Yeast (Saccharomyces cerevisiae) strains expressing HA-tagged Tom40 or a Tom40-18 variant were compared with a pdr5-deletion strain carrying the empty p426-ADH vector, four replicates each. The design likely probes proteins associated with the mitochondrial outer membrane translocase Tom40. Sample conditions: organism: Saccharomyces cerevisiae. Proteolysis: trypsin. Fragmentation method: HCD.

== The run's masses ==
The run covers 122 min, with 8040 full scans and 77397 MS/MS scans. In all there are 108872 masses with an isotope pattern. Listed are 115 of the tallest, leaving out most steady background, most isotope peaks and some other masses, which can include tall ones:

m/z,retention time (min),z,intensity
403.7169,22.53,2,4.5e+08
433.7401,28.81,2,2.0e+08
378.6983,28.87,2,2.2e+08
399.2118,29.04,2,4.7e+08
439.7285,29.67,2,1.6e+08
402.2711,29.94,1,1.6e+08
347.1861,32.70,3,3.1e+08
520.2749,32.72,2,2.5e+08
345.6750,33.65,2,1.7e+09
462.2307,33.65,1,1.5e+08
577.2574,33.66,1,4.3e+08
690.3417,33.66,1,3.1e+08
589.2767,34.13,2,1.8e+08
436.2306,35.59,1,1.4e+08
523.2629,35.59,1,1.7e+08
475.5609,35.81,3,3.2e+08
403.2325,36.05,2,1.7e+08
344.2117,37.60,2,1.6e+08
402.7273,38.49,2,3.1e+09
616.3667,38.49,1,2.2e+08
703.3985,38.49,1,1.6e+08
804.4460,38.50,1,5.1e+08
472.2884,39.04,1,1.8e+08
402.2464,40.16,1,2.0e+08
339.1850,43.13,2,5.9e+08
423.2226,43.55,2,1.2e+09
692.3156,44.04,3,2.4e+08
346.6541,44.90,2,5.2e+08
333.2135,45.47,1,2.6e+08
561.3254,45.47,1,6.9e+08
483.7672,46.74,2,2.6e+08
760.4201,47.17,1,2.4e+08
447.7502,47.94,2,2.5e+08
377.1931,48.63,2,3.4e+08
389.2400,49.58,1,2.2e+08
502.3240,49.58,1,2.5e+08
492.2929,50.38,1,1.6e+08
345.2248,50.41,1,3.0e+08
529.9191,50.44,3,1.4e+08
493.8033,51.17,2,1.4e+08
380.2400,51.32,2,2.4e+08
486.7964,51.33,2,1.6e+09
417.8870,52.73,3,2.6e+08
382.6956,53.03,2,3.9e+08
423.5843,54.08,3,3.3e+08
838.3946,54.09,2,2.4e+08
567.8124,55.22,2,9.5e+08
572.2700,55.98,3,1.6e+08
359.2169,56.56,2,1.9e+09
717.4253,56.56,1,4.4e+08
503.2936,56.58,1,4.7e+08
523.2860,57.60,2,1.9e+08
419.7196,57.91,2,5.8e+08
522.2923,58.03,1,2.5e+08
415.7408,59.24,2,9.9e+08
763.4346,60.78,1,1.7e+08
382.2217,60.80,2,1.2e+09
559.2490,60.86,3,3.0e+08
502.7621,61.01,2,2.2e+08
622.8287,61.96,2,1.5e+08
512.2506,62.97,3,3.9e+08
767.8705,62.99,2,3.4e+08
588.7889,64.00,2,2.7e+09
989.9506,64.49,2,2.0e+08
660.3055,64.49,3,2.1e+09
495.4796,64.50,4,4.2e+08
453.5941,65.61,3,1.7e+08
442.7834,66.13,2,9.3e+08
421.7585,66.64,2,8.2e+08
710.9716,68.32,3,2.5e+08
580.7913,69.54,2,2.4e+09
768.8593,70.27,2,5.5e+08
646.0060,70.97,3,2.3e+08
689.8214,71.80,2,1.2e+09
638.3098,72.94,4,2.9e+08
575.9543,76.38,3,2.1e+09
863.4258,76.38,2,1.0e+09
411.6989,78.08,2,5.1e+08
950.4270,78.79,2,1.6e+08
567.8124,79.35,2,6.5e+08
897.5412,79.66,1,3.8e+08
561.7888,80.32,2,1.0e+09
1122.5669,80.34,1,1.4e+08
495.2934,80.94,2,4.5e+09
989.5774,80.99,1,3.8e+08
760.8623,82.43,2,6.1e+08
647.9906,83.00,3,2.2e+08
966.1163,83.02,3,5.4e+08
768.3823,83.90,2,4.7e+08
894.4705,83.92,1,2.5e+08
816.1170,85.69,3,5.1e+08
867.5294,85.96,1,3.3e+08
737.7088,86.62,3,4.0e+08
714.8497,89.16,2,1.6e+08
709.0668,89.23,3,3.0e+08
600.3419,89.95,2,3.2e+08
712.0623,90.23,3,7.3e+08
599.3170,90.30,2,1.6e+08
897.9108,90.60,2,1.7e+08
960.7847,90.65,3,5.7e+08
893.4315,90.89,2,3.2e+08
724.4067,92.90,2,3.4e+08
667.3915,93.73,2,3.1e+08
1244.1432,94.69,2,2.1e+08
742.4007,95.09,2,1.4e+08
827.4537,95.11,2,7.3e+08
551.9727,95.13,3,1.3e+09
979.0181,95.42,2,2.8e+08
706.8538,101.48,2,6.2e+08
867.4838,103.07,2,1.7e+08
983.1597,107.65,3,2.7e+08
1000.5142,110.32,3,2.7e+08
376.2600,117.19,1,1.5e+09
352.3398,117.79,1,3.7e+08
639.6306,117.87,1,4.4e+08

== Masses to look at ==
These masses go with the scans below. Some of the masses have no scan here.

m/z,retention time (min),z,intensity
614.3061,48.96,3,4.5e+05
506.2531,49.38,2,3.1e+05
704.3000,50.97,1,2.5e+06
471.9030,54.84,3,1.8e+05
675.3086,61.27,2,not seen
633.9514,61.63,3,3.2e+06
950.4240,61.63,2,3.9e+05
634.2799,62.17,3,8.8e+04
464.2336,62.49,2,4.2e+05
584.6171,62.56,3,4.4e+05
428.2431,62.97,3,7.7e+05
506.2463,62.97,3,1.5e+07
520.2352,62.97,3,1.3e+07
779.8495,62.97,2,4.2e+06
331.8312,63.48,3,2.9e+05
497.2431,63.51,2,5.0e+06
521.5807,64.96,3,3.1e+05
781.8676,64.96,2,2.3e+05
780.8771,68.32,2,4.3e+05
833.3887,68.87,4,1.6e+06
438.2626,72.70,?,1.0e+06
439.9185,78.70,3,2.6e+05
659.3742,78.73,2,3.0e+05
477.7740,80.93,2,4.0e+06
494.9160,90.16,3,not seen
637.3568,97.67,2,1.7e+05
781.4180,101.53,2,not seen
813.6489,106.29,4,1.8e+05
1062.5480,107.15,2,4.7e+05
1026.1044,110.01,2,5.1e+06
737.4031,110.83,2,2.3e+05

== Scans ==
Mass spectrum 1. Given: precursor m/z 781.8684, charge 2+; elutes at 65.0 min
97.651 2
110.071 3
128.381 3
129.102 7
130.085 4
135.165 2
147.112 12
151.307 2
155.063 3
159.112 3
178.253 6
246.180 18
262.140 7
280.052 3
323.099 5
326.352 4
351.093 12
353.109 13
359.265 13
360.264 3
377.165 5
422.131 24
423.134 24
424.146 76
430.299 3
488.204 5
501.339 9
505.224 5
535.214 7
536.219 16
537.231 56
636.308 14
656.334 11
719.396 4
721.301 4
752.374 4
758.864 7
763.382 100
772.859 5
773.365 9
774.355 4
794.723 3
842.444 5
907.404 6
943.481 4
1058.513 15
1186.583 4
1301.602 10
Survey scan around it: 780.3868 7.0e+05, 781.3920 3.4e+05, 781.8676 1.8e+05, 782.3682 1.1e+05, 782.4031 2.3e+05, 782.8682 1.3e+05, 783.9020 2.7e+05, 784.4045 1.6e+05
Ranked matches:
#1 RDGVLDSVTDQDS(fo)K, 0.90
Fragment annotation:
97.651 2 n/a
110.071 3 n/a
128.381 3 n/a
129.102 7 y1-H2O+
130.085 4 y1-NH3+
135.165 2 n/a
147.112 12 y1+
151.307 2 n/a
155.063 3 n/a
159.112 3 n/a
178.253 6 n/a
246.180 18 n/a
262.140 7 y2+
280.052 3 n/a
323.099 5 n/a
326.352 4 n/a
351.093 12 n/a
353.109 13 n/a
359.265 13 n/a
360.264 3 n/a
377.165 5 y3+
422.131 24 n/a
423.134 24 n/a
424.146 76 n/a
430.299 3 n/a
488.204 5 y4-NH3+
501.339 9 n/a
505.224 5 y4+
535.214 7 n/a
536.219 16 n/a
537.231 56 n/a
636.308 14 n/a
656.334 11 b6+
719.396 4 n/a
721.301 4 y6+
752.374 4 n/a
758.864 7 n/a
763.382 100 n/a
772.859 5 precursor-H2O++
773.365 9 precursor-NH3++
774.355 4 n/a
794.723 3 n/a
842.444 5 b8+
907.404 6 y8+
943.481 4 b9+
1058.513 15 b10+
1186.583 4 b11+
1301.602 10 b12+

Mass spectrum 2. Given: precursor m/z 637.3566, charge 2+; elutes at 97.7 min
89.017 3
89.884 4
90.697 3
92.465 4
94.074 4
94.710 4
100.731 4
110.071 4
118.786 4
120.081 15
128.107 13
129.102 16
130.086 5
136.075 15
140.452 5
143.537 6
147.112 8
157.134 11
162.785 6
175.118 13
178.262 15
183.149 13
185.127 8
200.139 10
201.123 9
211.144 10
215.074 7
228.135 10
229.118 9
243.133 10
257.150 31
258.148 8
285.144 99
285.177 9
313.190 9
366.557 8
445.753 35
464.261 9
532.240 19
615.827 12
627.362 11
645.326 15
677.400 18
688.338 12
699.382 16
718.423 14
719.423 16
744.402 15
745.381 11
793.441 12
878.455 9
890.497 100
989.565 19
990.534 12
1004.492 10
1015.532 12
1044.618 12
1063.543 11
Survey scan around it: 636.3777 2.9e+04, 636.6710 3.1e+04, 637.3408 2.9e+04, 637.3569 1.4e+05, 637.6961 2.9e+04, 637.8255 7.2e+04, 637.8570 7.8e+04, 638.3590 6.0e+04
Ranked matches: not identified

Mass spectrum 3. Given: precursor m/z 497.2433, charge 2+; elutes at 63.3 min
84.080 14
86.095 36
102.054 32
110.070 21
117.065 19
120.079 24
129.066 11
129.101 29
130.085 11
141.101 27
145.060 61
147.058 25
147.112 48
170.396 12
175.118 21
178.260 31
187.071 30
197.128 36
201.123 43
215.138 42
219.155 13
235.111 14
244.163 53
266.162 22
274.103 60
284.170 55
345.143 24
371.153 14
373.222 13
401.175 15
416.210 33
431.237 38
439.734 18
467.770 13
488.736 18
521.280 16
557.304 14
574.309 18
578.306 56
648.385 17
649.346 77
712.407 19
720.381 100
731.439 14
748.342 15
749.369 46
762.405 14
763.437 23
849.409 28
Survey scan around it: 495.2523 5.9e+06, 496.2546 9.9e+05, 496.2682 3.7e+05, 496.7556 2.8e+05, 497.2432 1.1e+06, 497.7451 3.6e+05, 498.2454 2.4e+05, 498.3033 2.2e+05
Ranked matches:
#1 SGEAAFFHK, 0.99
Fragment annotation:
84.080 14 immonium K-NH3
86.095 36 n/a
102.054 32 immonium E
110.070 21 immonium H
117.065 19 a2+
120.079 24 immonium F
129.066 11 n/a
129.101 29 y1-H2O+
130.085 11 y1-NH3+
141.101 27 n/a
145.060 61 b2+
147.058 25 n/a
147.112 48 y1+
170.396 12 n/a
175.118 21 n/a
178.260 31 n/a
187.071 30 int(GE)
197.128 36 n/a
201.123 43 n/a
215.138 42 n/a
219.155 13 n/a
235.111 14 n/a
244.163 53 n/a
266.162 22 y2-H2O+
274.103 60 b3+
284.170 55 y2+
345.143 24 b4+
371.153 14 n/a
373.222 13 n/a
401.175 15 n/a
416.210 33 y7-H2O++
431.237 38 y3+
439.734 18 n/a
467.770 13 n/a
488.736 18 precursor-NH3++
521.280 16 n/a
557.304 14 n/a
574.309 18 n/a
578.306 56 y4+
648.385 17 n/a
649.346 77 y5+
712.407 19 n/a
720.381 100 y6+
731.439 14 n/a
748.342 15 n/a
749.369 46 n/a
762.405 14 n/a
763.437 23 n/a
849.409 28 y7+

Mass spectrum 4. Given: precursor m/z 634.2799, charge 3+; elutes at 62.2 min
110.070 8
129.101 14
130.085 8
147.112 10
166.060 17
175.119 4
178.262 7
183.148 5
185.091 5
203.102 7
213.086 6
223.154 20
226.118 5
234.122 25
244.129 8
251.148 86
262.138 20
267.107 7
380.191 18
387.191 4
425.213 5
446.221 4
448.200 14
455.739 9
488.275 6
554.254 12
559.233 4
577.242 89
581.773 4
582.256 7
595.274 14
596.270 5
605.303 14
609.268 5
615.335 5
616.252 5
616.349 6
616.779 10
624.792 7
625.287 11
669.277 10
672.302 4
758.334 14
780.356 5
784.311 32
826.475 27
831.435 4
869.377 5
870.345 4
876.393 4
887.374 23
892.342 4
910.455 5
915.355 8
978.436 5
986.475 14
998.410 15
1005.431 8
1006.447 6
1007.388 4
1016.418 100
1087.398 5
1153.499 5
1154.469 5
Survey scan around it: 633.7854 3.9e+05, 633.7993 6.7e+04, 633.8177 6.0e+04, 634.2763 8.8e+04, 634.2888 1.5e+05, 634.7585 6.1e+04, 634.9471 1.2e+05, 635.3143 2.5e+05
Ranked matches:
#1 TTDKPLSAGDMN(deam)DEYSR, 0.90
Fragment annotation:
110.070 8 n/a
129.101 14 n/a
130.085 8 n/a
147.112 10 n/a
166.060 17 n/a
175.119 4 y1+
178.262 7 n/a
183.148 5 n/a
185.091 5 b2-H2O+
203.102 7 b2+
213.086 6 n/a
223.154 20 n/a
226.118 5 n/a
234.122 25 n/a
244.129 8 n/a
251.148 86 n/a
262.138 20 n/a
267.107 7 n/a
380.191 18 n/a
387.191 4 n/a
425.213 5 y3+
446.221 4 b4+
448.200 14 n/a
455.739 9 n/a
488.275 6 n/a
554.254 12 y4+
559.233 4 n/a
577.242 89 n/a
581.773 4 n/a
582.256 7 n/a
595.274 14 n/a
596.270 5 n/a
605.303 14 n/a
609.268 5 n/a
615.335 5 n/a
616.252 5 n/a
616.349 6 n/a
616.779 10 b12++
624.792 7 n/a
625.287 11 n/a
669.277 10 y5+
672.302 4 n/a
758.334 14 n/a
780.356 5 n/a
784.311 32 y6+
826.475 27 n/a
831.435 4 n/a
869.377 5 n/a
870.345 4 n/a
876.393 4 n/a
887.374 23 n/a
892.342 4 n/a
910.455 5 n/a
915.355 8 y7+
978.436 5 n/a
986.475 14 b10+
998.410 15 n/a
1005.431 8 n/a
1006.447 6 n/a
1007.388 4 n/a
1016.418 100 n/a
1087.398 5 y9+
1153.499 5 n/a
1154.469 5 n/a

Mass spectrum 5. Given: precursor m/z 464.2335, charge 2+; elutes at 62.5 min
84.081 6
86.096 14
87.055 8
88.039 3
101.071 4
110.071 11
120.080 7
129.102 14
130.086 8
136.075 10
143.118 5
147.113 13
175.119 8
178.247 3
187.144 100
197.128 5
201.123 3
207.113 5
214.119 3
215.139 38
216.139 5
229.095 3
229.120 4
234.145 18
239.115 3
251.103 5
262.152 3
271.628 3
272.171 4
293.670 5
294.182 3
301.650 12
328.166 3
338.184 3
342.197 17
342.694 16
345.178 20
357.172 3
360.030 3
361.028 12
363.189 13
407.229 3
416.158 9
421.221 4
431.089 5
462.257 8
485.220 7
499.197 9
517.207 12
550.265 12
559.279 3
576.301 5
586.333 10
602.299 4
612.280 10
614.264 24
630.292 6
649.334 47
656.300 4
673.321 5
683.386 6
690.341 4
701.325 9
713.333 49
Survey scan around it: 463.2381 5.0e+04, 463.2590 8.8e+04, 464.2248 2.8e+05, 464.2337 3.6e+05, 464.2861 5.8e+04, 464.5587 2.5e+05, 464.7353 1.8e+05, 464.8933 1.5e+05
Ranked matches:
#1 TLVEM(ox)YR, 0.99
Fragment annotation:
84.081 6 n/a
86.096 14 immonium L/I
87.055 8 n/a
88.039 3 n/a
101.071 4 n/a
110.071 11 n/a
120.080 7 n/a
129.102 14 n/a
130.086 8 n/a
136.075 10 immonium Y
143.118 5 n/a
147.113 13 n/a
175.119 8 y1+
178.247 3 n/a
187.144 100 a2+
197.128 5 b2-H2O+
201.123 3 n/a
207.113 5 n/a
214.119 3 n/a
215.139 38 b2+
216.139 5 n/a
229.095 3 n/a
229.120 4 n/a
234.145 18 n/a
239.115 3 n/a
251.103 5 n/a
262.152 3 n/a
271.628 3 n/a
272.171 4 n/a
293.670 5 n/a
294.182 3 n/a
301.650 12 n/a
328.166 3 n/a
338.184 3 y2+
342.197 17 n/a
342.694 16 n/a
345.178 20 n/a
357.172 3 y5++
360.030 3 n/a
361.028 12 n/a
363.189 13 n/a
407.229 3 n/a
416.158 9 n/a
421.221 4 y3-CH4SO+
431.089 5 n/a
462.257 8 n/a
485.220 7 y3+
499.197 9 n/a
517.207 12 n/a
550.265 12 y4-CH4SO+
559.279 3 n/a
576.301 5 n/a
586.333 10 n/a
602.299 4 n/a
612.280 10 n/a
614.264 24 y4+
630.292 6 n/a
649.334 47 y5-CH4SO+
656.300 4 n/a
673.321 5 n/a
683.386 6 n/a
690.341 4 n/a
701.325 9 n/a
713.333 49 y5+

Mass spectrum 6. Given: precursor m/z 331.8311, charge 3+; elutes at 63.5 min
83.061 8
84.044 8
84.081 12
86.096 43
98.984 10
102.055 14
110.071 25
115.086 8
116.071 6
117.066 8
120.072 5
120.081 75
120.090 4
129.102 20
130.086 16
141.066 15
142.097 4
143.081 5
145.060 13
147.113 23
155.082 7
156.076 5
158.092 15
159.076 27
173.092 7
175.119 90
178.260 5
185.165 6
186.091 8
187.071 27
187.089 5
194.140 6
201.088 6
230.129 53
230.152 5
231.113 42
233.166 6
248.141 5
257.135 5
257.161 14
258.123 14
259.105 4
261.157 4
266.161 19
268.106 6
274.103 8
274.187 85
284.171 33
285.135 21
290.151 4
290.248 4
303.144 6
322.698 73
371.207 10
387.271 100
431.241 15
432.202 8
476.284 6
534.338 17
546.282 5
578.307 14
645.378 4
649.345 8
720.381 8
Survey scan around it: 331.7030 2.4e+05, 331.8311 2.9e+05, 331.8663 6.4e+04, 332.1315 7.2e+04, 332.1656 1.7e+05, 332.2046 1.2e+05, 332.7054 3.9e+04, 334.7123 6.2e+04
Same neutral mass as scan 3, at another charge and at about the same time. The peaks in common include scan 3's b2+, b3+, y1+, y2+, y3+, y4+, y5+ and y6+.
Ranked matches:
#1 SGEAAFFHK, 0.99
Fragment annotation:
83.061 8 n/a
84.044 8 immonium E-H2O
84.081 12 immonium K-NH3
86.096 43 n/a
98.984 10 n/a
102.055 14 immonium E
110.071 25 immonium H
115.086 8 n/a
116.071 6 n/a
117.066 8 a2+
120.072 5 n/a
120.081 75 immonium F
120.090 4 n/a
129.102 20 y1-H2O+
130.086 16 y1-NH3+
141.066 15 n/a
142.097 4 n/a
143.081 5 n/a
145.060 13 b2+
147.113 23 y1+
155.082 7 n/a
156.076 5 n/a
158.092 15 n/a
159.076 27 n/a
173.092 7 n/a
175.119 90 n/a
178.260 5 n/a
185.165 6 n/a
186.091 8 n/a
187.071 27 n/a
187.089 5 n/a
194.140 6 n/a
201.088 6 n/a
230.129 53 n/a
230.152 5 n/a
231.113 42 n/a
233.166 6 n/a
248.141 5 n/a
257.135 5 n/a
257.161 14 n/a
258.123 14 n/a
259.105 4 n/a
261.157 4 n/a
266.161 19 y2-H2O+
268.106 6 n/a
274.103 8 b3+
274.187 85 n/a
284.171 33 y2+
285.135 21 n/a
290.151 4 int(AAF)
290.248 4 n/a
303.144 6 n/a
322.698 73 n/a
371.207 10 n/a
387.271 100 n/a
431.241 15 y3+
432.202 8 int(FFH)
476.284 6 n/a
534.338 17 n/a
546.282 5 n/a
578.307 14 y4+
645.378 4 n/a
649.345 8 y5+
720.381 8 y6+

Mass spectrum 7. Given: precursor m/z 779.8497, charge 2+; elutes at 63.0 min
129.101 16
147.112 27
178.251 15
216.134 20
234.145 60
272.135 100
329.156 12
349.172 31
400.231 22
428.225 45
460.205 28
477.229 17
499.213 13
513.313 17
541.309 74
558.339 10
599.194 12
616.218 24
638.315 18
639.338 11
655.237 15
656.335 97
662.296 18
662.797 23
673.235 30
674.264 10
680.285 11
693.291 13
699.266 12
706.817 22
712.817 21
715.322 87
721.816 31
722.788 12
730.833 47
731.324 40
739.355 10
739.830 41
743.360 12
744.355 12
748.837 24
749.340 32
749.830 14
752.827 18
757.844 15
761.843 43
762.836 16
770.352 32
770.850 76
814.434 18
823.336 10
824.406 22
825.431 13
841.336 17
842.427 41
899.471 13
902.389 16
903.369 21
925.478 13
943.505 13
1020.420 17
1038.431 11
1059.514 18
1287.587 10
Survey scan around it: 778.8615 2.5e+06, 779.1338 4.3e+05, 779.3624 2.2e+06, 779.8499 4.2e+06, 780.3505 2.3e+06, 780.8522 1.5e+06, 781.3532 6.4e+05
Against scan 1, this peptide measures about 4.04 Da lighter. The peaks in common include scan 1's b6+, b8+ and y1+. Moved by the same mass: that scan's y8+ to 903.37.
Ranked matches:
#1 RDGVLDSVTDQDSK with an aluminium ion in place of three protons (+23.958 Da) (unlocalised), 0.90
Fragment annotation:
129.101 16 y1-H2O+
147.112 27 y1+
178.251 15 n/a
216.134 20 y2-H2O+
234.145 60 y2+
272.135 100 b2+
329.156 12 b3+
349.172 31 y3+
400.231 22 a4+
428.225 45 b4+
460.205 28 y4-NH3+
477.229 17 y4+
499.213 13 n/a
513.313 17 a5+
541.309 74 b5+
558.339 10 n/a
599.194 12 y5-NH3+
616.218 24 y5+
638.315 18 b6-H2O+
639.338 11 n/a
655.237 15 n/a
656.335 97 b6+
662.296 18 n/a
662.797 23 n/a
673.235 30 n/a
674.264 10 n/a
680.285 11 n/a
693.291 13 y13-NH3++
699.266 12 n/a
706.817 22 n/a
712.817 21 n/a
715.322 87 n/a
721.816 31 n/a
722.788 12 n/a
730.833 47 n/a
731.324 40 n/a
739.355 10 n/a
739.830 41 n/a
743.360 12 b7+
744.355 12 n/a
748.837 24 n/a
749.340 32 n/a
749.830 14 n/a
752.827 18 n/a
757.844 15 n/a
761.843 43 n/a
762.836 16 n/a
770.352 32 n/a
770.850 76 precursor-H2O++
814.434 18 n/a
823.336 10 n/a
824.406 22 n/a
825.431 13 n/a
841.336 17 n/a
842.427 41 b8+
899.471 13 n/a
902.389 16 n/a
903.369 21 y8+
925.478 13 b9-H2O+
943.505 13 n/a
1020.420 17 n/a
1038.431 11 n/a
1059.514 18 n/a
1287.587 10 n/a

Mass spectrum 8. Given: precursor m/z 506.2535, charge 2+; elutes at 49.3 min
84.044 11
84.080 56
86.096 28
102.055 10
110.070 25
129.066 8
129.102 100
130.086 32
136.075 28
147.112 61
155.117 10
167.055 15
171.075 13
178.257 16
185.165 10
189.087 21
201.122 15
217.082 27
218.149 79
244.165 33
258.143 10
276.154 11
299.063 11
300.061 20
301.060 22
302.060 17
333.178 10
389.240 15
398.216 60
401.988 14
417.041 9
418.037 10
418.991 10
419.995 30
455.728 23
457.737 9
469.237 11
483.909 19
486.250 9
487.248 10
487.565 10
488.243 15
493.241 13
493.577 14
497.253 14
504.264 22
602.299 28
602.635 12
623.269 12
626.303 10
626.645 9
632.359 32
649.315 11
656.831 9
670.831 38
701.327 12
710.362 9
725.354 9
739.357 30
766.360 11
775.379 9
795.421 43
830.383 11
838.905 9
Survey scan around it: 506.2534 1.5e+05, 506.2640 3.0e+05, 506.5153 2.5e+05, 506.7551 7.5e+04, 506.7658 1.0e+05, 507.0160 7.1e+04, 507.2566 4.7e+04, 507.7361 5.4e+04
Ranked matches:
#1 TDYKDIEK, 0.99
Fragment annotation:
84.044 11 immonium E-H2O
84.080 56 immonium K-NH3
86.096 28 immonium L/I
102.055 10 immonium E
110.070 25 n/a
129.066 8 n/a
129.102 100 y1-H2O+
130.086 32 y1-NH3+
136.075 28 immonium Y
147.112 61 y1+
155.117 10 n/a
167.055 15 n/a
171.075 13 n/a
178.257 16 n/a
185.165 10 n/a
189.087 21 a2+
201.122 15 n/a
217.082 27 b2+
218.149 79 n/a
244.165 33 n/a
258.143 10 y2-H2O+
276.154 11 y2+
299.063 11 n/a
300.061 20 n/a
301.060 22 n/a
302.060 17 n/a
333.178 10 n/a
389.240 15 y3+
398.216 60 y6++
401.988 14 n/a
417.041 9 n/a
418.037 10 n/a
418.991 10 n/a
419.995 30 n/a
455.728 23 y7++
457.737 9 n/a
469.237 11 n/a
483.909 19 n/a
486.250 9 y4-H2O+
487.248 10 n/a
487.565 10 n/a
488.243 15 n/a
493.241 13 n/a
493.577 14 n/a
497.253 14 n/a
504.264 22 y4+
602.299 28 n/a
602.635 12 n/a
623.269 12 b5+
626.303 10 n/a
626.645 9 n/a
632.359 32 y5+
649.315 11 n/a
656.831 9 n/a
670.831 38 n/a
701.327 12 n/a
710.362 9 n/a
725.354 9 n/a
739.357 30 n/a
766.360 11 n/a
775.379 9 n/a
795.421 43 y6+
830.383 11 n/a
838.905 9 n/a

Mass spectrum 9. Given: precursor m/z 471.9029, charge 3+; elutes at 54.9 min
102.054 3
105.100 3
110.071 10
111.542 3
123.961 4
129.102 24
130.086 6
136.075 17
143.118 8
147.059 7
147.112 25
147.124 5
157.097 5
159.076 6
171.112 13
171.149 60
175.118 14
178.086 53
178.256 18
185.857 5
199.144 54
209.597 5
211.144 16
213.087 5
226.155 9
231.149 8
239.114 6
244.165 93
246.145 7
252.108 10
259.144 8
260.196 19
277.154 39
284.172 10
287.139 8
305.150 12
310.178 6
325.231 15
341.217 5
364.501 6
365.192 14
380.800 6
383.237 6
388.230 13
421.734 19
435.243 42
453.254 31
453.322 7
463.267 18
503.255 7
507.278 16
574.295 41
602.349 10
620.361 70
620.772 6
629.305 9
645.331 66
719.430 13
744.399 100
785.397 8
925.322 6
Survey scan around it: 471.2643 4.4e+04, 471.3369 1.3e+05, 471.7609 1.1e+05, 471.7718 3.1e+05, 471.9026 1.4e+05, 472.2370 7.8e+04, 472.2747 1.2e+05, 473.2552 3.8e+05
Ranked matches:
#1 HNLYTC[+71.0371]EVVHK, 0.90
Fragment annotation:
102.054 3 immonium E
105.100 3 n/a
110.071 10 immonium H
111.542 3 n/a
123.961 4 n/a
129.102 24 y1-H2O+
130.086 6 y1-NH3+
136.075 17 immonium Y
143.118 8 n/a
147.059 7 n/a
147.112 25 y1+
147.124 5 n/a
157.097 5 n/a
159.076 6 n/a
171.112 13 n/a
171.149 60 n/a
175.118 14 n/a
178.086 53 n/a
178.256 18 n/a
185.857 5 n/a
199.144 54 n/a
209.597 5 n/a
211.144 16 n/a
213.087 5 n/a
226.155 9 n/a
231.149 8 n/a
239.114 6 n/a
244.165 93 n/a
246.145 7 n/a
252.108 10 b2+
259.144 8 n/a
260.196 19 n/a
277.154 39 n/a
284.172 10 y2+
287.139 8 n/a
305.150 12 n/a
310.178 6 n/a
325.231 15 n/a
341.217 5 n/a
364.501 6 n/a
365.192 14 b3+
380.800 6 n/a
383.237 6 y3+
388.230 13 n/a
421.734 19 n/a
435.243 42 n/a
453.254 31 n/a
453.322 7 n/a
463.267 18 n/a
503.255 7 n/a
507.278 16 n/a
574.295 41 n/a
602.349 10 n/a
620.361 70 n/a
620.772 6 n/a
629.305 9 b5+
645.331 66 n/a
719.430 13 n/a
744.399 100 n/a
785.397 8 y6+
925.322 6 n/a
Probably co-isolated: VVVAADVNR, charge 2, m/z 471.77; its peaks: y1+ 175.12, b2+ 199.14, y3+ 388.23, y4+ 503.26, y5+ 574.30, y6+ 645.33, y7+ 744.40

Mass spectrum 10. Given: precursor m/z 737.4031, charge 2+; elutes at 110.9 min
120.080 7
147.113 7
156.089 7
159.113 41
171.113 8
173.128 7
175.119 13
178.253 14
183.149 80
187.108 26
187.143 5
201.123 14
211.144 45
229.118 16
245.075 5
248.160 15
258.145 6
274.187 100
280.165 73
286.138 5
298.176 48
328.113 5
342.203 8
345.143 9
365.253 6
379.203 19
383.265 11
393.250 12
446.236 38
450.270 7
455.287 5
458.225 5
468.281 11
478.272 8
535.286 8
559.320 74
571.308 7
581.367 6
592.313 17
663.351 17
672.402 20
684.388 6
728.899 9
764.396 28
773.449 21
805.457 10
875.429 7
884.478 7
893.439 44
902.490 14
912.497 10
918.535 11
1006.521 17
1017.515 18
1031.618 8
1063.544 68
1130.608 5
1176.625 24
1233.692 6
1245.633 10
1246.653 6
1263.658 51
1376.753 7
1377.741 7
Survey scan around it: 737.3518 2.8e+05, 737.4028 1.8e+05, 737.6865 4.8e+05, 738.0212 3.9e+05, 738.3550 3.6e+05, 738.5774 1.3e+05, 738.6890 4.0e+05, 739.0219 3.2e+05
Ranked matches:
#1 PLSLGIETAGGVMTK, 0.99
Fragment annotation:
120.080 7 n/a
147.113 7 y1+
156.089 7 n/a
159.113 41 n/a
171.113 8 int(LG)
173.128 7 int(LS-CO)
175.119 13 n/a
178.253 14 n/a
183.149 80 a2+
187.108 26 n/a
187.143 5 n/a
201.123 14 int(LS)
211.144 45 b2+
229.118 16 n/a
245.075 5 n/a
248.160 15 y2+
258.145 6 int(SLG)
274.187 100 n/a
280.165 73 b3-H2O+
286.138 5 n/a
298.176 48 b3+
328.113 5 n/a
342.203 8 n/a
345.143 9 n/a
365.253 6 n/a
379.203 19 y3+
383.265 11 n/a
393.250 12 b4-H2O+
446.236 38 n/a
450.270 7 b5-H2O+
455.287 5 n/a
458.225 5 n/a
468.281 11 b5+
478.272 8 y4+
535.286 8 y5+
559.320 74 n/a
571.308 7 n/a
581.367 6 b6+
592.313 17 y6+
663.351 17 y7+
672.402 20 n/a
684.388 6 n/a
728.899 9 n/a
764.396 28 y8+
773.449 21 n/a
805.457 10 n/a
875.429 7 y9-H2O+
884.478 7 n/a
893.439 44 y9+
902.490 14 n/a
912.497 10 n/a
918.535 11 n/a
1006.521 17 y10+
1017.515 18 n/a
1031.618 8 n/a
1063.544 68 y11+
1130.608 5 n/a
1176.625 24 y12+
1233.692 6 n/a
1245.633 10 n/a
1246.653 6 n/a
1263.658 51 y13+
1376.753 7 y14+
1377.741 7 n/a

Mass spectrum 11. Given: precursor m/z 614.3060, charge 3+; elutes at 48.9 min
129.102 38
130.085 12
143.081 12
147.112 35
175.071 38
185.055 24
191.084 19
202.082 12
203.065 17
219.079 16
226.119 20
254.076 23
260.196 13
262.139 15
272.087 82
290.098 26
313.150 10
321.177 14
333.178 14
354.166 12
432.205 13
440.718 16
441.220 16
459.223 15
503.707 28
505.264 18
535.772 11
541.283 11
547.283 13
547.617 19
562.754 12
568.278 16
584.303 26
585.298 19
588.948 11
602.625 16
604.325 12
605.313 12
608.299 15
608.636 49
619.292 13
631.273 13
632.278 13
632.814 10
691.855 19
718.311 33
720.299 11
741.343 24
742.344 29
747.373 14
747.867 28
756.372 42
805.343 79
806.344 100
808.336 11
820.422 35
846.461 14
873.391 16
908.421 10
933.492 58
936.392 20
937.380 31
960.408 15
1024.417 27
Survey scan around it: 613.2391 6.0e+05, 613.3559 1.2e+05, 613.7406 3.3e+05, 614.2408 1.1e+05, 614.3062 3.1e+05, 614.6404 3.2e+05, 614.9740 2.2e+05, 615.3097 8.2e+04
Ranked matches:
#1 SNKETNPHSELVATADK, 0.99
Fragment annotation:
129.102 38 y1-H2O+
130.085 12 y1-NH3+
143.081 12 n/a
147.112 35 y1+
175.071 38 n/a
185.055 24 b2-NH3+
191.084 19 n/a
202.082 12 b2+
203.065 17 n/a
219.079 16 n/a
226.119 20 n/a
254.076 23 n/a
260.196 13 n/a
262.139 15 y2+
272.087 82 n/a
290.098 26 n/a
313.150 10 b3-NH3+
321.177 14 n/a
333.178 14 y3+
354.166 12 n/a
432.205 13 n/a
440.718 16 n/a
441.220 16 n/a
459.223 15 b4+
503.707 28 n/a
505.264 18 y5+
535.772 11 y10++
541.283 11 n/a
547.283 13 y15+++
547.617 19 y15+++ M+1
562.754 12 b10++
568.278 16 n/a
584.303 26 y11++
585.298 19 y16+++
588.948 11 n/a
602.625 16 n/a
604.325 12 y6+
605.313 12 n/a
608.299 15 precursor-H2O+++
608.636 49 precursor-NH3+++
619.292 13 b11++
631.273 13 n/a
632.278 13 n/a
632.814 10 y12-NH3++
691.855 19 y13++
718.311 33 n/a
720.299 11 n/a
741.343 24 n/a
742.344 29 n/a
747.373 14 y14-H2O++
747.867 28 y14-NH3++
756.372 42 y14++
805.343 79 n/a
806.344 100 n/a
808.336 11 n/a
820.422 35 y15++
846.461 14 y8+
873.391 16 n/a
908.421 10 b8+
933.492 58 y9+
936.392 20 n/a
937.380 31 n/a
960.408 15 n/a
1024.417 27 n/a

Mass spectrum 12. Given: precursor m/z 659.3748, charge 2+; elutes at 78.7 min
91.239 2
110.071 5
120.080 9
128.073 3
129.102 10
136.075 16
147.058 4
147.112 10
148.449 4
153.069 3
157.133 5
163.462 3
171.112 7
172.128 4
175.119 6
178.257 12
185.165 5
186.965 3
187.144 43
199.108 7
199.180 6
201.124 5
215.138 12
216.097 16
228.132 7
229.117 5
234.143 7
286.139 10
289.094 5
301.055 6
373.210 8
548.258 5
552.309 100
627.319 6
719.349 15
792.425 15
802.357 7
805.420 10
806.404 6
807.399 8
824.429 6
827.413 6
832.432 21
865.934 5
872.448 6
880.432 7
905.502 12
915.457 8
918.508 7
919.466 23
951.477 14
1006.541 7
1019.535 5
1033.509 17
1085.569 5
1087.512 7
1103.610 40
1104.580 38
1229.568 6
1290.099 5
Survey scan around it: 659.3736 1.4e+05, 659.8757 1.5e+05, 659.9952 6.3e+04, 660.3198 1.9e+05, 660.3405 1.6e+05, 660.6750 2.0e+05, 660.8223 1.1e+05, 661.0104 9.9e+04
Ranked matches:
#1 TIPTLWETTKK, 0.99
Fragment annotation:
91.239 2 n/a
110.071 5 n/a
120.080 9 n/a
128.073 3 n/a
129.102 10 y1-H2O+
136.075 16 n/a
147.058 4 n/a
147.112 10 y1+
148.449 4 n/a
153.069 3 n/a
157.133 5 n/a
163.462 3 n/a
171.112 7 n/a
172.128 4 n/a
175.119 6 n/a
178.257 12 n/a
185.165 5 n/a
186.965 3 n/a
187.144 43 a2+
199.108 7 n/a
199.180 6 n/a
201.124 5 n/a
215.138 12 b2+
216.097 16 n/a
228.132 7 n/a
229.117 5 n/a
234.143 7 n/a
286.139 10 n/a
289.094 5 n/a
301.055 6 n/a
373.210 8 n/a
548.258 5 n/a
552.309 100 y9++
627.319 6 n/a
719.349 15 n/a
792.425 15 y6+
802.357 7 n/a
805.420 10 n/a
806.404 6 n/a
807.399 8 n/a
824.429 6 n/a
827.413 6 n/a
832.432 21 n/a
865.934 5 n/a
872.448 6 n/a
880.432 7 n/a
905.502 12 y7+
915.457 8 n/a
918.508 7 n/a
919.466 23 n/a
951.477 14 n/a
1006.541 7 y8+
1019.535 5 n/a
1033.509 17 n/a
1085.569 5 n/a
1087.512 7 n/a
1103.610 40 y9+
1104.580 38 n/a
1229.568 6 n/a
1290.099 5 n/a

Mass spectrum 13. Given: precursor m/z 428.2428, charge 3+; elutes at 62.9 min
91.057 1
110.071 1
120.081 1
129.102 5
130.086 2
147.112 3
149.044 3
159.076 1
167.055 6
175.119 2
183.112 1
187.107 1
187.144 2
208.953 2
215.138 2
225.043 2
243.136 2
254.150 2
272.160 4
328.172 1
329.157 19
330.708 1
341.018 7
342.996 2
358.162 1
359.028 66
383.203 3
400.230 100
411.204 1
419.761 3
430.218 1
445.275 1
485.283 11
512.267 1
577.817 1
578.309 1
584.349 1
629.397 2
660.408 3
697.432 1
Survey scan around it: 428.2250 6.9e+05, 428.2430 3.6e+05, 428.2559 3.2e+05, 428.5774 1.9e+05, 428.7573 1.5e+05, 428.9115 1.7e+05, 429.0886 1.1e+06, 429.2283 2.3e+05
Ranked matches:
#1 KLEDHPK(fo)FLK, 0.35
Fragment annotation:
91.057 1 n/a
110.071 1 immonium H
120.081 1 immonium F
129.102 5 y1-H2O+
130.086 2 y1-NH3+
147.112 3 y1+
149.044 3 n/a
159.076 1 n/a
167.055 6 n/a
175.119 2 n/a
183.112 1 n/a
187.107 1 n/a
187.144 2 n/a
208.953 2 n/a
215.138 2 n/a
225.043 2 n/a
243.136 2 n/a
254.150 2 n/a
272.160 4 n/a
328.172 1 n/a
329.157 19 n/a
330.708 1 y5++
341.018 7 n/a
342.996 2 n/a
358.162 1 n/a
359.028 66 n/a
383.203 3 n/a
400.230 100 n/a
411.204 1 n/a
419.761 3 n/a
430.218 1 b7-NH3++
445.275 1 n/a
485.283 11 n/a
512.267 1 b8++
577.817 1 y9++
578.309 1 n/a
584.349 1 n/a
629.397 2 n/a
660.408 3 y5+
697.432 1 n/a

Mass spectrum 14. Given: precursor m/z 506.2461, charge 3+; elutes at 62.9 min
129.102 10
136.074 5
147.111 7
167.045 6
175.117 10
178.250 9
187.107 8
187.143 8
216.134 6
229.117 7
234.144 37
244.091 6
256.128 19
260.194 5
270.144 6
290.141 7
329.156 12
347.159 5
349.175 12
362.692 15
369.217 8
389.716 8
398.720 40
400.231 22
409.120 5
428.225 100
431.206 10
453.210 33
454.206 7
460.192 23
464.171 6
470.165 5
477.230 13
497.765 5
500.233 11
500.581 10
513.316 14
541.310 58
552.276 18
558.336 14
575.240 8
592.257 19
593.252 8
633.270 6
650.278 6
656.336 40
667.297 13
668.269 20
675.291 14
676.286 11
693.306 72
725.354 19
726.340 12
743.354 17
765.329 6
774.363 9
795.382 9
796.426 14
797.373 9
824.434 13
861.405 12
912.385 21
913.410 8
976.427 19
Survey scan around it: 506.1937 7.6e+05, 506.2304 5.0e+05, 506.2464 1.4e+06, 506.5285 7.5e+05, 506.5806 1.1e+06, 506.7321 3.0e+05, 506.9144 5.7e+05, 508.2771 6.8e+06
Compared with scan 7, the neutral mass is about 41.97 Da lighter. Shared peaks include that scan's b3+, b4+, b5+, b6+, y1+, y2+, y3+ and y4+. Shifted by that mass: that scan's y8+ to 861.41.
Ranked matches:
#1 RDGVLDS(-h2o)VTDQDSK, 0.80
Fragment annotation:
129.102 10 y1-H2O+
136.074 5 n/a
147.111 7 y1+
167.045 6 n/a
175.117 10 n/a
178.250 9 n/a
187.107 8 n/a
187.143 8 n/a
216.134 6 y2-H2O+
229.117 7 int(LD)
234.144 37 y2+
244.091 6 int(DQ)
256.128 19 n/a
260.194 5 n/a
270.144 6 int(S(-h2o)VT)
290.141 7 n/a
329.156 12 b3+
347.159 5 y6++
349.175 12 y3+
362.692 15 n/a
369.217 8 n/a
389.716 8 n/a
398.720 40 n/a
400.231 22 a4+
409.120 5 n/a
428.225 100 b4+
431.206 10 y8++
453.210 33 n/a
454.206 7 n/a
460.192 23 n/a
464.171 6 n/a
470.165 5 n/a
477.230 13 y4+
497.765 5 n/a
500.233 11 n/a
500.581 10 precursor-NH3+++
513.316 14 a5+
541.310 58 b5+
552.276 18 n/a
558.336 14 n/a
575.240 8 y5-NH3+
592.257 19 y5+
593.252 8 n/a
633.270 6 n/a
650.278 6 n/a
656.336 40 b6+
667.297 13 n/a
668.269 20 n/a
675.291 14 y6-H2O+
676.286 11 y6-NH3+
693.306 72 y6+
725.354 19 b7+
726.340 12 n/a
743.354 17 n/a
765.329 6 n/a
774.363 9 y7-H2O+
795.382 9 n/a
796.426 14 a8+
797.373 9 n/a
824.434 13 b8+
861.405 12 y8+
912.385 21 n/a
913.410 8 n/a
976.427 19 y9+

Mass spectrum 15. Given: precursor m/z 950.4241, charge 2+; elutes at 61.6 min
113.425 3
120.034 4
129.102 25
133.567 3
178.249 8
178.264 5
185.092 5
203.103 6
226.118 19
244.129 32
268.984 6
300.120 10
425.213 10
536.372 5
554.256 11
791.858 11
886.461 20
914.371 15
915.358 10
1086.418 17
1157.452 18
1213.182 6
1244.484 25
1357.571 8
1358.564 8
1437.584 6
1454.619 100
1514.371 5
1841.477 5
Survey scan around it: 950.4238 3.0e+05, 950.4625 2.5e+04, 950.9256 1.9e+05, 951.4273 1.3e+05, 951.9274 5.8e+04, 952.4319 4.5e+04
Against scan 4, this peptide measures about 0.98 Da lighter. Shared peaks include scan 4's b2+, y3+ and y4+. Shifted by that mass: scan 4's y7+ to 914.37, y9+ to 1086.42.
Ranked matches:
#1 TTDKPLSAGDMNDEYSR, 0.99
Fragment annotation:
113.425 3 n/a
120.034 4 n/a
129.102 25 n/a
133.567 3 n/a
178.249 8 n/a
178.264 5 n/a
185.092 5 b2-H2O+
203.103 6 b2+
226.118 19 n/a
244.129 32 int(DK)
268.984 6 n/a
300.120 10 b3-H2O+
425.213 10 y3+
536.372 5 n/a
554.256 11 y4+
791.858 11 y14++
886.461 20 n/a
914.371 15 y7+
915.358 10 n/a
1086.418 17 y9+
1157.452 18 y10+
1213.182 6 n/a
1244.484 25 y11+
1357.571 8 y12+
1358.564 8 y12+ M+1
1437.584 6 y13-NH3+
1454.619 100 y13+
1514.371 5 n/a
1841.477 5 n/a

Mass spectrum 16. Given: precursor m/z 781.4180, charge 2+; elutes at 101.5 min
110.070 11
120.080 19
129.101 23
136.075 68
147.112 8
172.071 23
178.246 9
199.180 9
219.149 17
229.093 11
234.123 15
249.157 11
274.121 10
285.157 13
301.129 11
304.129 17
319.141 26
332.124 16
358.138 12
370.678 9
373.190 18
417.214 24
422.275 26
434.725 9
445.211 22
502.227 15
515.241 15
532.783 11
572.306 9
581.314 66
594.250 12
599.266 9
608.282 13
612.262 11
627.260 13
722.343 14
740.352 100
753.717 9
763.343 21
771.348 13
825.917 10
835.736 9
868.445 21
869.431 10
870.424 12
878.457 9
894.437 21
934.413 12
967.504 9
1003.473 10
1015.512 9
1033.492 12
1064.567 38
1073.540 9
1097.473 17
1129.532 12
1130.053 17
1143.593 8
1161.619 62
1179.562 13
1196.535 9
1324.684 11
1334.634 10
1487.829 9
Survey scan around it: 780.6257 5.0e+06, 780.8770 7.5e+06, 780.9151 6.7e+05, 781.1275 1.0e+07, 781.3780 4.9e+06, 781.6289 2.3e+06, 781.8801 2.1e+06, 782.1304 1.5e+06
Ranked matches:
#1 ILAFLDDLQEQQK via the M+1 peak, 0.35
Fragment annotation:
110.070 11 n/a
120.080 19 immonium F
129.101 23 y1-H2O+
136.075 68 n/a
147.112 8 y1+
172.071 23 n/a
178.246 9 n/a
199.180 9 a2+
219.149 17 n/a
229.093 11 n/a
234.123 15 n/a
249.157 11 n/a
274.121 10 n/a
285.157 13 n/a
301.129 11 n/a
304.129 17 n/a
319.141 26 n/a
332.124 16 n/a
358.138 12 n/a
370.678 9 n/a
373.190 18 n/a
417.214 24 n/a
422.275 26 n/a
434.725 9 n/a
445.211 22 n/a
502.227 15 n/a
515.241 15 y4-NH3+
532.783 11 n/a
572.306 9 n/a
581.314 66 n/a
594.250 12 n/a
599.266 9 n/a
608.282 13 n/a
612.262 11 n/a
627.260 13 n/a
722.343 14 n/a
740.352 100 n/a
753.717 9 n/a
763.343 21 n/a
771.348 13 n/a
825.917 10 n/a
835.736 9 n/a
868.445 21 n/a
869.431 10 n/a
870.424 12 y7-H2O+
878.457 9 n/a
894.437 21 n/a
934.413 12 n/a
967.504 9 n/a
1003.473 10 y8+
1015.512 9 n/a
1033.492 12 n/a
1064.567 38 n/a
1073.540 9 n/a
1097.473 17 n/a
1129.532 12 n/a
1130.053 17 n/a
1143.593 8 n/a
1161.619 62 n/a
1179.562 13 n/a
1196.535 9 n/a
1324.684 11 n/a
1334.634 10 y11+
1487.829 9 n/a

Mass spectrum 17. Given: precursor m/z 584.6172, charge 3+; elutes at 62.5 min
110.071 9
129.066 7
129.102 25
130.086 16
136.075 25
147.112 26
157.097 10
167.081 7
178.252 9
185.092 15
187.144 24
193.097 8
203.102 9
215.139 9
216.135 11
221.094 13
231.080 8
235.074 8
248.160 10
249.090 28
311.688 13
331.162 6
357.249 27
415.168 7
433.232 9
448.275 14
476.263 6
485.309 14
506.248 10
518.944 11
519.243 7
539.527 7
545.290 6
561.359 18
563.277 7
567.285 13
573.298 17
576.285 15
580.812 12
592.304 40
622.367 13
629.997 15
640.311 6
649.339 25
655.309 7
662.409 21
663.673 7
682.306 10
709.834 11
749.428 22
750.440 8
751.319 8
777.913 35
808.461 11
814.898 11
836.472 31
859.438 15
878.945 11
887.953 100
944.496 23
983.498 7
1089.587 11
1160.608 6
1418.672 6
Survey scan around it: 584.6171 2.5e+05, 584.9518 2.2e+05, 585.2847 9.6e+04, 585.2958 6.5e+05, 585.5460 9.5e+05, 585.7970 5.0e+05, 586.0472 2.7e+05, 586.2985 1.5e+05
Ranked matches:
#1 SKDSTYSM(ox)SSTLSLTK, 0.99
Fragment annotation:
110.071 9 n/a
129.066 7 n/a
129.102 25 y1-H2O+
130.086 16 y1-NH3+
136.075 25 immonium Y
147.112 26 y1+
157.097 10 n/a
167.081 7 n/a
178.252 9 n/a
185.092 15 n/a
187.144 24 n/a
193.097 8 n/a
203.102 9 n/a
215.139 9 n/a
216.135 11 b2+
221.094 13 n/a
231.080 8 n/a
235.074 8 n/a
248.160 10 y2+
249.090 28 n/a
311.688 13 n/a
331.162 6 b3+
357.249 27 n/a
415.168 7 n/a
433.232 9 n/a
448.275 14 y4+
476.263 6 n/a
485.309 14 n/a
506.248 10 n/a
518.944 11 n/a
519.243 7 b5+
539.527 7 n/a
545.290 6 n/a
561.359 18 y5+
563.277 7 n/a
567.285 13 n/a
573.298 17 n/a
576.285 15 n/a
580.812 12 n/a
592.304 40 n/a
622.367 13 n/a
629.997 15 n/a
640.311 6 n/a
649.339 25 n/a
655.309 7 n/a
662.409 21 y6+
663.673 7 n/a
682.306 10 b6+
709.834 11 n/a
749.428 22 y7+
750.440 8 n/a
751.319 8 b7-H2O+
777.913 35 n/a
808.461 11 n/a
814.898 11 n/a
836.472 31 y8+
859.438 15 n/a
878.945 11 n/a
887.953 100 n/a
944.496 23 n/a
983.498 7 y9+
1089.587 11 n/a
1160.608 6 n/a
1418.672 6 n/a

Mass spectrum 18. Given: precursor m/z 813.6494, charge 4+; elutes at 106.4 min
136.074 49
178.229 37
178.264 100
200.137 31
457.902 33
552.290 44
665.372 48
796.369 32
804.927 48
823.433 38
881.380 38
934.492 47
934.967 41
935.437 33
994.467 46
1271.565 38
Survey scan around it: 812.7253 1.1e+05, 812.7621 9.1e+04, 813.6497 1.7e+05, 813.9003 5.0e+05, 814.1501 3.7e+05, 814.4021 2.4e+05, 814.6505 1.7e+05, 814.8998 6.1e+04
Ranked matches:
#1 HAPMISDEIYNIVMENKDTLNSAIVYDR, 0.60
Fragment annotation:
136.074 49 immonium Y
178.229 37 n/a
178.264 100 n/a
200.137 31 n/a
457.902 33 n/a
552.290 44 n/a
665.372 48 y5+
796.369 32 n/a
804.927 48 n/a
823.433 38 y7+
881.380 38 b8+
934.492 47 n/a
934.967 41 n/a
935.437 33 n/a
994.467 46 b9+
1271.565 38 b11+

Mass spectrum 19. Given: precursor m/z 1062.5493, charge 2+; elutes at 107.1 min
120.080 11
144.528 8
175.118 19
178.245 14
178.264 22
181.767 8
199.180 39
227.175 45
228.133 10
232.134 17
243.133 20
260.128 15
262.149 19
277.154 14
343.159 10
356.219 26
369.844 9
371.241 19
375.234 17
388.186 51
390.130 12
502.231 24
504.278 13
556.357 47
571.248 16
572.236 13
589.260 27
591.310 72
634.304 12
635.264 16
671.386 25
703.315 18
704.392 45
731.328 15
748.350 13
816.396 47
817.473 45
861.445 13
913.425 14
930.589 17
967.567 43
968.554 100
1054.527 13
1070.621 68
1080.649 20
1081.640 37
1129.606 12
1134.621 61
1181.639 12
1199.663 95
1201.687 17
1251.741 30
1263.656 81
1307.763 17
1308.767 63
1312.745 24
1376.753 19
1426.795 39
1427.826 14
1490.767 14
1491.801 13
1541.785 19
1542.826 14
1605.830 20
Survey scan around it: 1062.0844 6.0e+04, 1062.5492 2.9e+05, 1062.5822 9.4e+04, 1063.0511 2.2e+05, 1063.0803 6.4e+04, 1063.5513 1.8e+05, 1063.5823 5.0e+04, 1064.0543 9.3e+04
Ranked matches:
#1 LLEYDNIEGM(ox)ILLSELSR, 0.99
Fragment annotation:
120.080 11 n/a
144.528 8 n/a
175.118 19 y1+
178.245 14 n/a
178.264 22 n/a
181.767 8 n/a
199.180 39 a2+
227.175 45 b2+
228.133 10 n/a
232.134 17 n/a
243.133 20 n/a
260.128 15 n/a
262.149 19 y2+
277.154 14 n/a
343.159 10 int(DNI)
356.219 26 b3+
369.844 9 n/a
371.241 19 n/a
375.234 17 y3+
388.186 51 n/a
390.130 12 n/a
502.231 24 n/a
504.278 13 y4+
556.357 47 n/a
571.248 16 n/a
572.236 13 n/a
589.260 27 n/a
591.310 72 y5+
634.304 12 b5+
635.264 16 n/a
671.386 25 n/a
703.315 18 n/a
704.392 45 y6+
731.328 15 b6-NH3+
748.350 13 b6+
816.396 47 n/a
817.473 45 y7+
861.445 13 b7+
913.425 14 n/a
930.589 17 n/a
967.567 43 n/a
968.554 100 n/a
1054.527 13 n/a
1070.621 68 y10-CH4SO+
1080.649 20 n/a
1081.640 37 n/a
1129.606 12 n/a
1134.621 61 y10+
1181.639 12 n/a
1199.663 95 y11-CH4SO+
1201.687 17 n/a
1251.741 30 n/a
1263.656 81 y11+
1307.763 17 n/a
1308.767 63 n/a
1312.745 24 y12-CH4SO+
1376.753 19 y12+
1426.795 39 y13-CH4SO+
1427.826 14 n/a
1490.767 14 y13+
1491.801 13 n/a
1541.785 19 n/a
1542.826 14 n/a
1605.830 20 y14+

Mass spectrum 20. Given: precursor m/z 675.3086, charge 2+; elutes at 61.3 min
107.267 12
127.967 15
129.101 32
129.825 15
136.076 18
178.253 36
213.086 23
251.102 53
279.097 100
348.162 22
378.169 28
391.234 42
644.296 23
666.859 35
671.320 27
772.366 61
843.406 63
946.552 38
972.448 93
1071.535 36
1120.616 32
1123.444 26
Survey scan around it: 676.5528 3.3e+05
Ranked matches:
#1 DYVEATANSHSR, 0.90
Fragment annotation:
107.267 12 n/a
127.967 15 n/a
129.101 32 n/a
129.825 15 n/a
136.076 18 immonium Y
178.253 36 n/a
213.086 23 n/a
251.102 53 a2+
279.097 100 b2+
348.162 22 n/a
378.169 28 b3+
391.234 42 n/a
644.296 23 n/a
666.859 35 n/a
671.320 27 y6+
772.366 61 y7+
843.406 63 y8+
946.552 38 n/a
972.448 93 y9+
1071.535 36 n/a
1120.616 32 n/a
1123.444 26 n/a

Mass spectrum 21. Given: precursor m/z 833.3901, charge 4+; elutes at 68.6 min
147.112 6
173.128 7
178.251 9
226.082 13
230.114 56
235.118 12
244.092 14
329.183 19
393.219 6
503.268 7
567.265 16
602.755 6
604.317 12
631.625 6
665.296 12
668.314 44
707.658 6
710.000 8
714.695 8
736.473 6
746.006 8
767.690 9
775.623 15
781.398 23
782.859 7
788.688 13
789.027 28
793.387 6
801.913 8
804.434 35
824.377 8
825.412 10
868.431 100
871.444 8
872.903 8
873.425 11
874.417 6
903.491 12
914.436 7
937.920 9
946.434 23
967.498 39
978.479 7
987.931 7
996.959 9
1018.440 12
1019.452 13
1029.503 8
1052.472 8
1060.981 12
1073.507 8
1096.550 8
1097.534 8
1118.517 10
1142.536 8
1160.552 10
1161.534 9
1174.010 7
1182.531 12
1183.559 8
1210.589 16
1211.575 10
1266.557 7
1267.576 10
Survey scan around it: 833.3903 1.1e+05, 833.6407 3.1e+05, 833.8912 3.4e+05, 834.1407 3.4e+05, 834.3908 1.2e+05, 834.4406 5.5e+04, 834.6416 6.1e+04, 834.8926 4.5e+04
Ranked matches: none found

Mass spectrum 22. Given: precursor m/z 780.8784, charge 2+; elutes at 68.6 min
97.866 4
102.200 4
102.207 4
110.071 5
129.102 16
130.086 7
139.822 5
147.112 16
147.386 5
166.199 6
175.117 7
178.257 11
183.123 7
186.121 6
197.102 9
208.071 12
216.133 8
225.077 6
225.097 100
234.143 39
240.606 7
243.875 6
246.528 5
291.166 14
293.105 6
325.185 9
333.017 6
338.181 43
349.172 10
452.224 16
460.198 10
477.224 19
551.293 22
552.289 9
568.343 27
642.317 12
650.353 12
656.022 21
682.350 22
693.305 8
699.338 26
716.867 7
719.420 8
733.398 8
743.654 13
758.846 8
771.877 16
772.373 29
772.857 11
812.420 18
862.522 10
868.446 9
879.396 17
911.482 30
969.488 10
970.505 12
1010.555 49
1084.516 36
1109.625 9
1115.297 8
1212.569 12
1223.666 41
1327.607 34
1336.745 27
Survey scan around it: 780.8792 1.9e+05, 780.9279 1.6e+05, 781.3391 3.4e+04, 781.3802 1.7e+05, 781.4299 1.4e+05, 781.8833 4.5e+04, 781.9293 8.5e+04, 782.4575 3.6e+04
Against scan 7, the neutral mass is about 2.06 Da heavier. Recurring here: scan 7's y1+, y2+, y3+ and y4+.
Ranked matches:
#1 (+26)-RDGVLDSVTDQDSK, 0.80
Fragment annotation:
97.866 4 n/a
102.200 4 n/a
102.207 4 n/a
110.071 5 n/a
129.102 16 y1-H2O+
130.086 7 y1-NH3+
139.822 5 n/a
147.112 16 y1+
147.386 5 n/a
166.199 6 n/a
175.117 7 n/a
178.257 11 n/a
183.123 7 b1+
186.121 6 n/a
197.102 9 n/a
208.071 12 n/a
216.133 8 y2-H2O+
225.077 6 n/a
225.097 100 n/a
234.143 39 y2+
240.606 7 n/a
243.875 6 n/a
246.528 5 n/a
291.166 14 n/a
293.105 6 n/a
325.185 9 n/a
333.017 6 n/a
338.181 43 n/a
349.172 10 y3+
452.224 16 n/a
460.198 10 y4-NH3+
477.224 19 y4+
551.293 22 n/a
552.289 9 n/a
568.343 27 n/a
642.317 12 n/a
650.353 12 n/a
656.022 21 n/a
682.350 22 b6+
693.305 8 y6+
699.338 26 n/a
716.867 7 n/a
719.420 8 n/a
733.398 8 n/a
743.654 13 n/a
758.846 8 n/a
771.877 16 precursor-H2O++
772.373 29 precursor-NH3++
772.857 11 n/a
812.420 18 n/a
862.522 10 n/a
868.446 9 b8+
879.396 17 y8+
911.482 30 n/a
969.488 10 b9+
970.505 12 n/a
1010.555 49 n/a
1084.516 36 b10+
1109.625 9 n/a
1115.297 8 n/a
1212.569 12 b11+
1223.666 41 n/a
1327.607 34 b12+
1336.745 27 n/a

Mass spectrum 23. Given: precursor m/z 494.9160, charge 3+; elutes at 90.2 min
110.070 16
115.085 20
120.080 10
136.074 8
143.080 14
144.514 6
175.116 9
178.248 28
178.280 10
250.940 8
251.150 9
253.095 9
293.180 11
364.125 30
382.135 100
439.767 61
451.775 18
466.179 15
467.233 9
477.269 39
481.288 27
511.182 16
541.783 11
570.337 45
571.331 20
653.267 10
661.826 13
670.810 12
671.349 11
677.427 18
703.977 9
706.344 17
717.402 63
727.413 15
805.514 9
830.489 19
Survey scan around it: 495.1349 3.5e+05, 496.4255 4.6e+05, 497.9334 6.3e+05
Ranked matches:
#1 AAEEDHIFPANLR, 0.99
Fragment annotation:
110.070 16 immonium H
115.085 20 a2+
120.080 10 immonium F
136.074 8 n/a
143.080 14 b2+
144.514 6 n/a
175.116 9 y1+
178.248 28 n/a
178.280 10 n/a
250.940 8 n/a
251.150 9 n/a
253.095 9 n/a
293.180 11 n/a
364.125 30 int(EDH-H2O)
382.135 100 int(EDH)
439.767 61 n/a
451.775 18 n/a
466.179 15 n/a
467.233 9 n/a
477.269 39 n/a
481.288 27 n/a
511.182 16 n/a
541.783 11 y9++
570.337 45 y5+
571.331 20 n/a
653.267 10 n/a
661.826 13 y11-H2O++
670.810 12 n/a
671.349 11 n/a
677.427 18 n/a
703.977 9 n/a
706.344 17 y12++
717.402 63 y6+
727.413 15 n/a
805.514 9 n/a
830.489 19 y7+

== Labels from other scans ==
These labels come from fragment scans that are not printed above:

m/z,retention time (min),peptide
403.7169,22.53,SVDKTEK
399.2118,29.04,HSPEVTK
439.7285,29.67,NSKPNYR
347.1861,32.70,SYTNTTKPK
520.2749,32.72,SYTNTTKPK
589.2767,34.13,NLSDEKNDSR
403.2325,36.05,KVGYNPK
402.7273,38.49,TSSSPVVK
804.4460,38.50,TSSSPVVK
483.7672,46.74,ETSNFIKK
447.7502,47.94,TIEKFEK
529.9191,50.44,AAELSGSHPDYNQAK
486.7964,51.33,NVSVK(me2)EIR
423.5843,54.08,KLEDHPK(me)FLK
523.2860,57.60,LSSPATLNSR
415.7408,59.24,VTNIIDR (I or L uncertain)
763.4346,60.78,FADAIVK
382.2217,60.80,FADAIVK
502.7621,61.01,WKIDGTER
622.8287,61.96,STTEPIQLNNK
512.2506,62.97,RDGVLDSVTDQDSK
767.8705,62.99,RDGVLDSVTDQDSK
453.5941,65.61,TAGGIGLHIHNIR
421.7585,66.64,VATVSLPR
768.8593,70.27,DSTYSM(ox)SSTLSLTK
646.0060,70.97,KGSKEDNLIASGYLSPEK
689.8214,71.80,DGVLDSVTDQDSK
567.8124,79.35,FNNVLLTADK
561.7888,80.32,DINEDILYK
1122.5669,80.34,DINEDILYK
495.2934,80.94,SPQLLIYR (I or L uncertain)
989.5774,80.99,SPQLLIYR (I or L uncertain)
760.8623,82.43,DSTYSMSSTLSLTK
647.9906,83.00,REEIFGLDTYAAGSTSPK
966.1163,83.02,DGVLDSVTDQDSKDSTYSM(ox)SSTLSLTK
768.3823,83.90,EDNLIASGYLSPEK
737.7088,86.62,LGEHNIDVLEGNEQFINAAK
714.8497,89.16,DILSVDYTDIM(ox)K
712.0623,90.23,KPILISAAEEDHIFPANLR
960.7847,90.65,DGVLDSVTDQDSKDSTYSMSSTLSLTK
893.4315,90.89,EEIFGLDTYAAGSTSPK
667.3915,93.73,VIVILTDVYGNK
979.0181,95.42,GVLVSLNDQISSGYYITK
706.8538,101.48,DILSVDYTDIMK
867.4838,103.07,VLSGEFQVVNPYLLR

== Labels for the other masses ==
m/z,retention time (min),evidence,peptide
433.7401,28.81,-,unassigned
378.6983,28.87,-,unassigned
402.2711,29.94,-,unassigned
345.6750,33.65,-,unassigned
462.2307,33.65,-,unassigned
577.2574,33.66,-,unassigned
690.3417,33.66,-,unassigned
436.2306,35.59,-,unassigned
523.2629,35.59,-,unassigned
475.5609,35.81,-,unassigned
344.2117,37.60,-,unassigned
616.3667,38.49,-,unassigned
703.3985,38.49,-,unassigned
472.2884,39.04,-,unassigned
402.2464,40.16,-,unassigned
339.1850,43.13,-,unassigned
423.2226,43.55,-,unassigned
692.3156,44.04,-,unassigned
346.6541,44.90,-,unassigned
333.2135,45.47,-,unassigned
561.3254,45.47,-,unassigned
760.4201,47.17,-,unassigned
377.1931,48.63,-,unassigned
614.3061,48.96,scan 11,SNKETNPHSELVATADK
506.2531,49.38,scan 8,TDYKDIEK
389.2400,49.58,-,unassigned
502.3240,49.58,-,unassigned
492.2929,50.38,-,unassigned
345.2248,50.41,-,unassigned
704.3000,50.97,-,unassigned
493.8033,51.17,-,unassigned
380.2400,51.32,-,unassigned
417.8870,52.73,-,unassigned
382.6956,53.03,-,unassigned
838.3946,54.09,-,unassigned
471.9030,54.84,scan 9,HNLYTC[+71.0371]EVVHK
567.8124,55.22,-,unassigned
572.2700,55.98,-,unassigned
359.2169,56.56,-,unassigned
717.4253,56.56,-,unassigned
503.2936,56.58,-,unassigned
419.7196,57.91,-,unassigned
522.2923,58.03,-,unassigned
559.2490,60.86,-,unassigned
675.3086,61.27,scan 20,DYVEATANSHSR
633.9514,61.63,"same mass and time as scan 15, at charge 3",TTDKPLSAGDMNDEYSR
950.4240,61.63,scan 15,TTDKPLSAGDMNDEYSR
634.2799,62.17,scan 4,TTDKPLSAGDMN(deam)DEYSR
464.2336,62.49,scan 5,TLVEM(ox)YR
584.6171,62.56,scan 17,SKDSTYSM(ox)SSTLSLTK
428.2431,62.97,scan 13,KLEDHPK(fo)FLK (only a guess)
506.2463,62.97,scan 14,RDGVLDS(-h2o)VTDQDSK (uncertain)
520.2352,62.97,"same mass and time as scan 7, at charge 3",RDGVLDSVTDQDSK + an aluminium ion in place of three protons (+23.958 Da) (site open)
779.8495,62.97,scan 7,"RDGVLDSVTDQDSK plus an aluminium ion in place of three protons (+23.958 Da), site not determined"
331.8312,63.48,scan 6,SGEAAFFHK
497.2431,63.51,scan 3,SGEAAFFHK
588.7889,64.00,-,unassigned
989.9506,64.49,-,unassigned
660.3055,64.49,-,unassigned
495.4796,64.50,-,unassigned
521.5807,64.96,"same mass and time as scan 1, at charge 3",RDGVLDSVTDQDS(fo)K
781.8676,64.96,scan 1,RDGVLDSVTDQDS(fo)K
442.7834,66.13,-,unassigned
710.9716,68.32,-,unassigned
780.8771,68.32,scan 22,(+26)-RDGVLDSVTDQDSK (uncertain)
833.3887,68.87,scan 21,unassigned
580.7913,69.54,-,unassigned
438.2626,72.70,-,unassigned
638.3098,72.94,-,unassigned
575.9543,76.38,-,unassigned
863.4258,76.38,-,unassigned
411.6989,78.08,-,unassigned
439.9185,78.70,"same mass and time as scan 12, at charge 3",TIPTLWETTKK
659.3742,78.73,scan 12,TIPTLWETTKK
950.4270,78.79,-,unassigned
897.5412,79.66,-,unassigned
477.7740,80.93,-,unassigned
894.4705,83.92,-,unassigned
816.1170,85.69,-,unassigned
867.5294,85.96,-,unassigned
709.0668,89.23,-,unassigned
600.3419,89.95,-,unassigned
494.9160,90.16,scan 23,AAEEDHIFPANLR
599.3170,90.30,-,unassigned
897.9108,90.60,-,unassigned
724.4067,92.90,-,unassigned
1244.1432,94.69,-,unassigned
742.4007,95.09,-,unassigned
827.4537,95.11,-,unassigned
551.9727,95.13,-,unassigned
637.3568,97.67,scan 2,unassigned
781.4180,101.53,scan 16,ILAFLDDLQEQQK via the M+1 peak (only a guess)
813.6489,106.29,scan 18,HAPMISDEIYNIVMENKDTLNSAIVYDR (uncertain)
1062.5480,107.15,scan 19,LLEYDNIEGM(ox)ILLSELSR
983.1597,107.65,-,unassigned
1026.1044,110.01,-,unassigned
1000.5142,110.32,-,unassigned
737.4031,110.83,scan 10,PLSLGIETAGGVMTK
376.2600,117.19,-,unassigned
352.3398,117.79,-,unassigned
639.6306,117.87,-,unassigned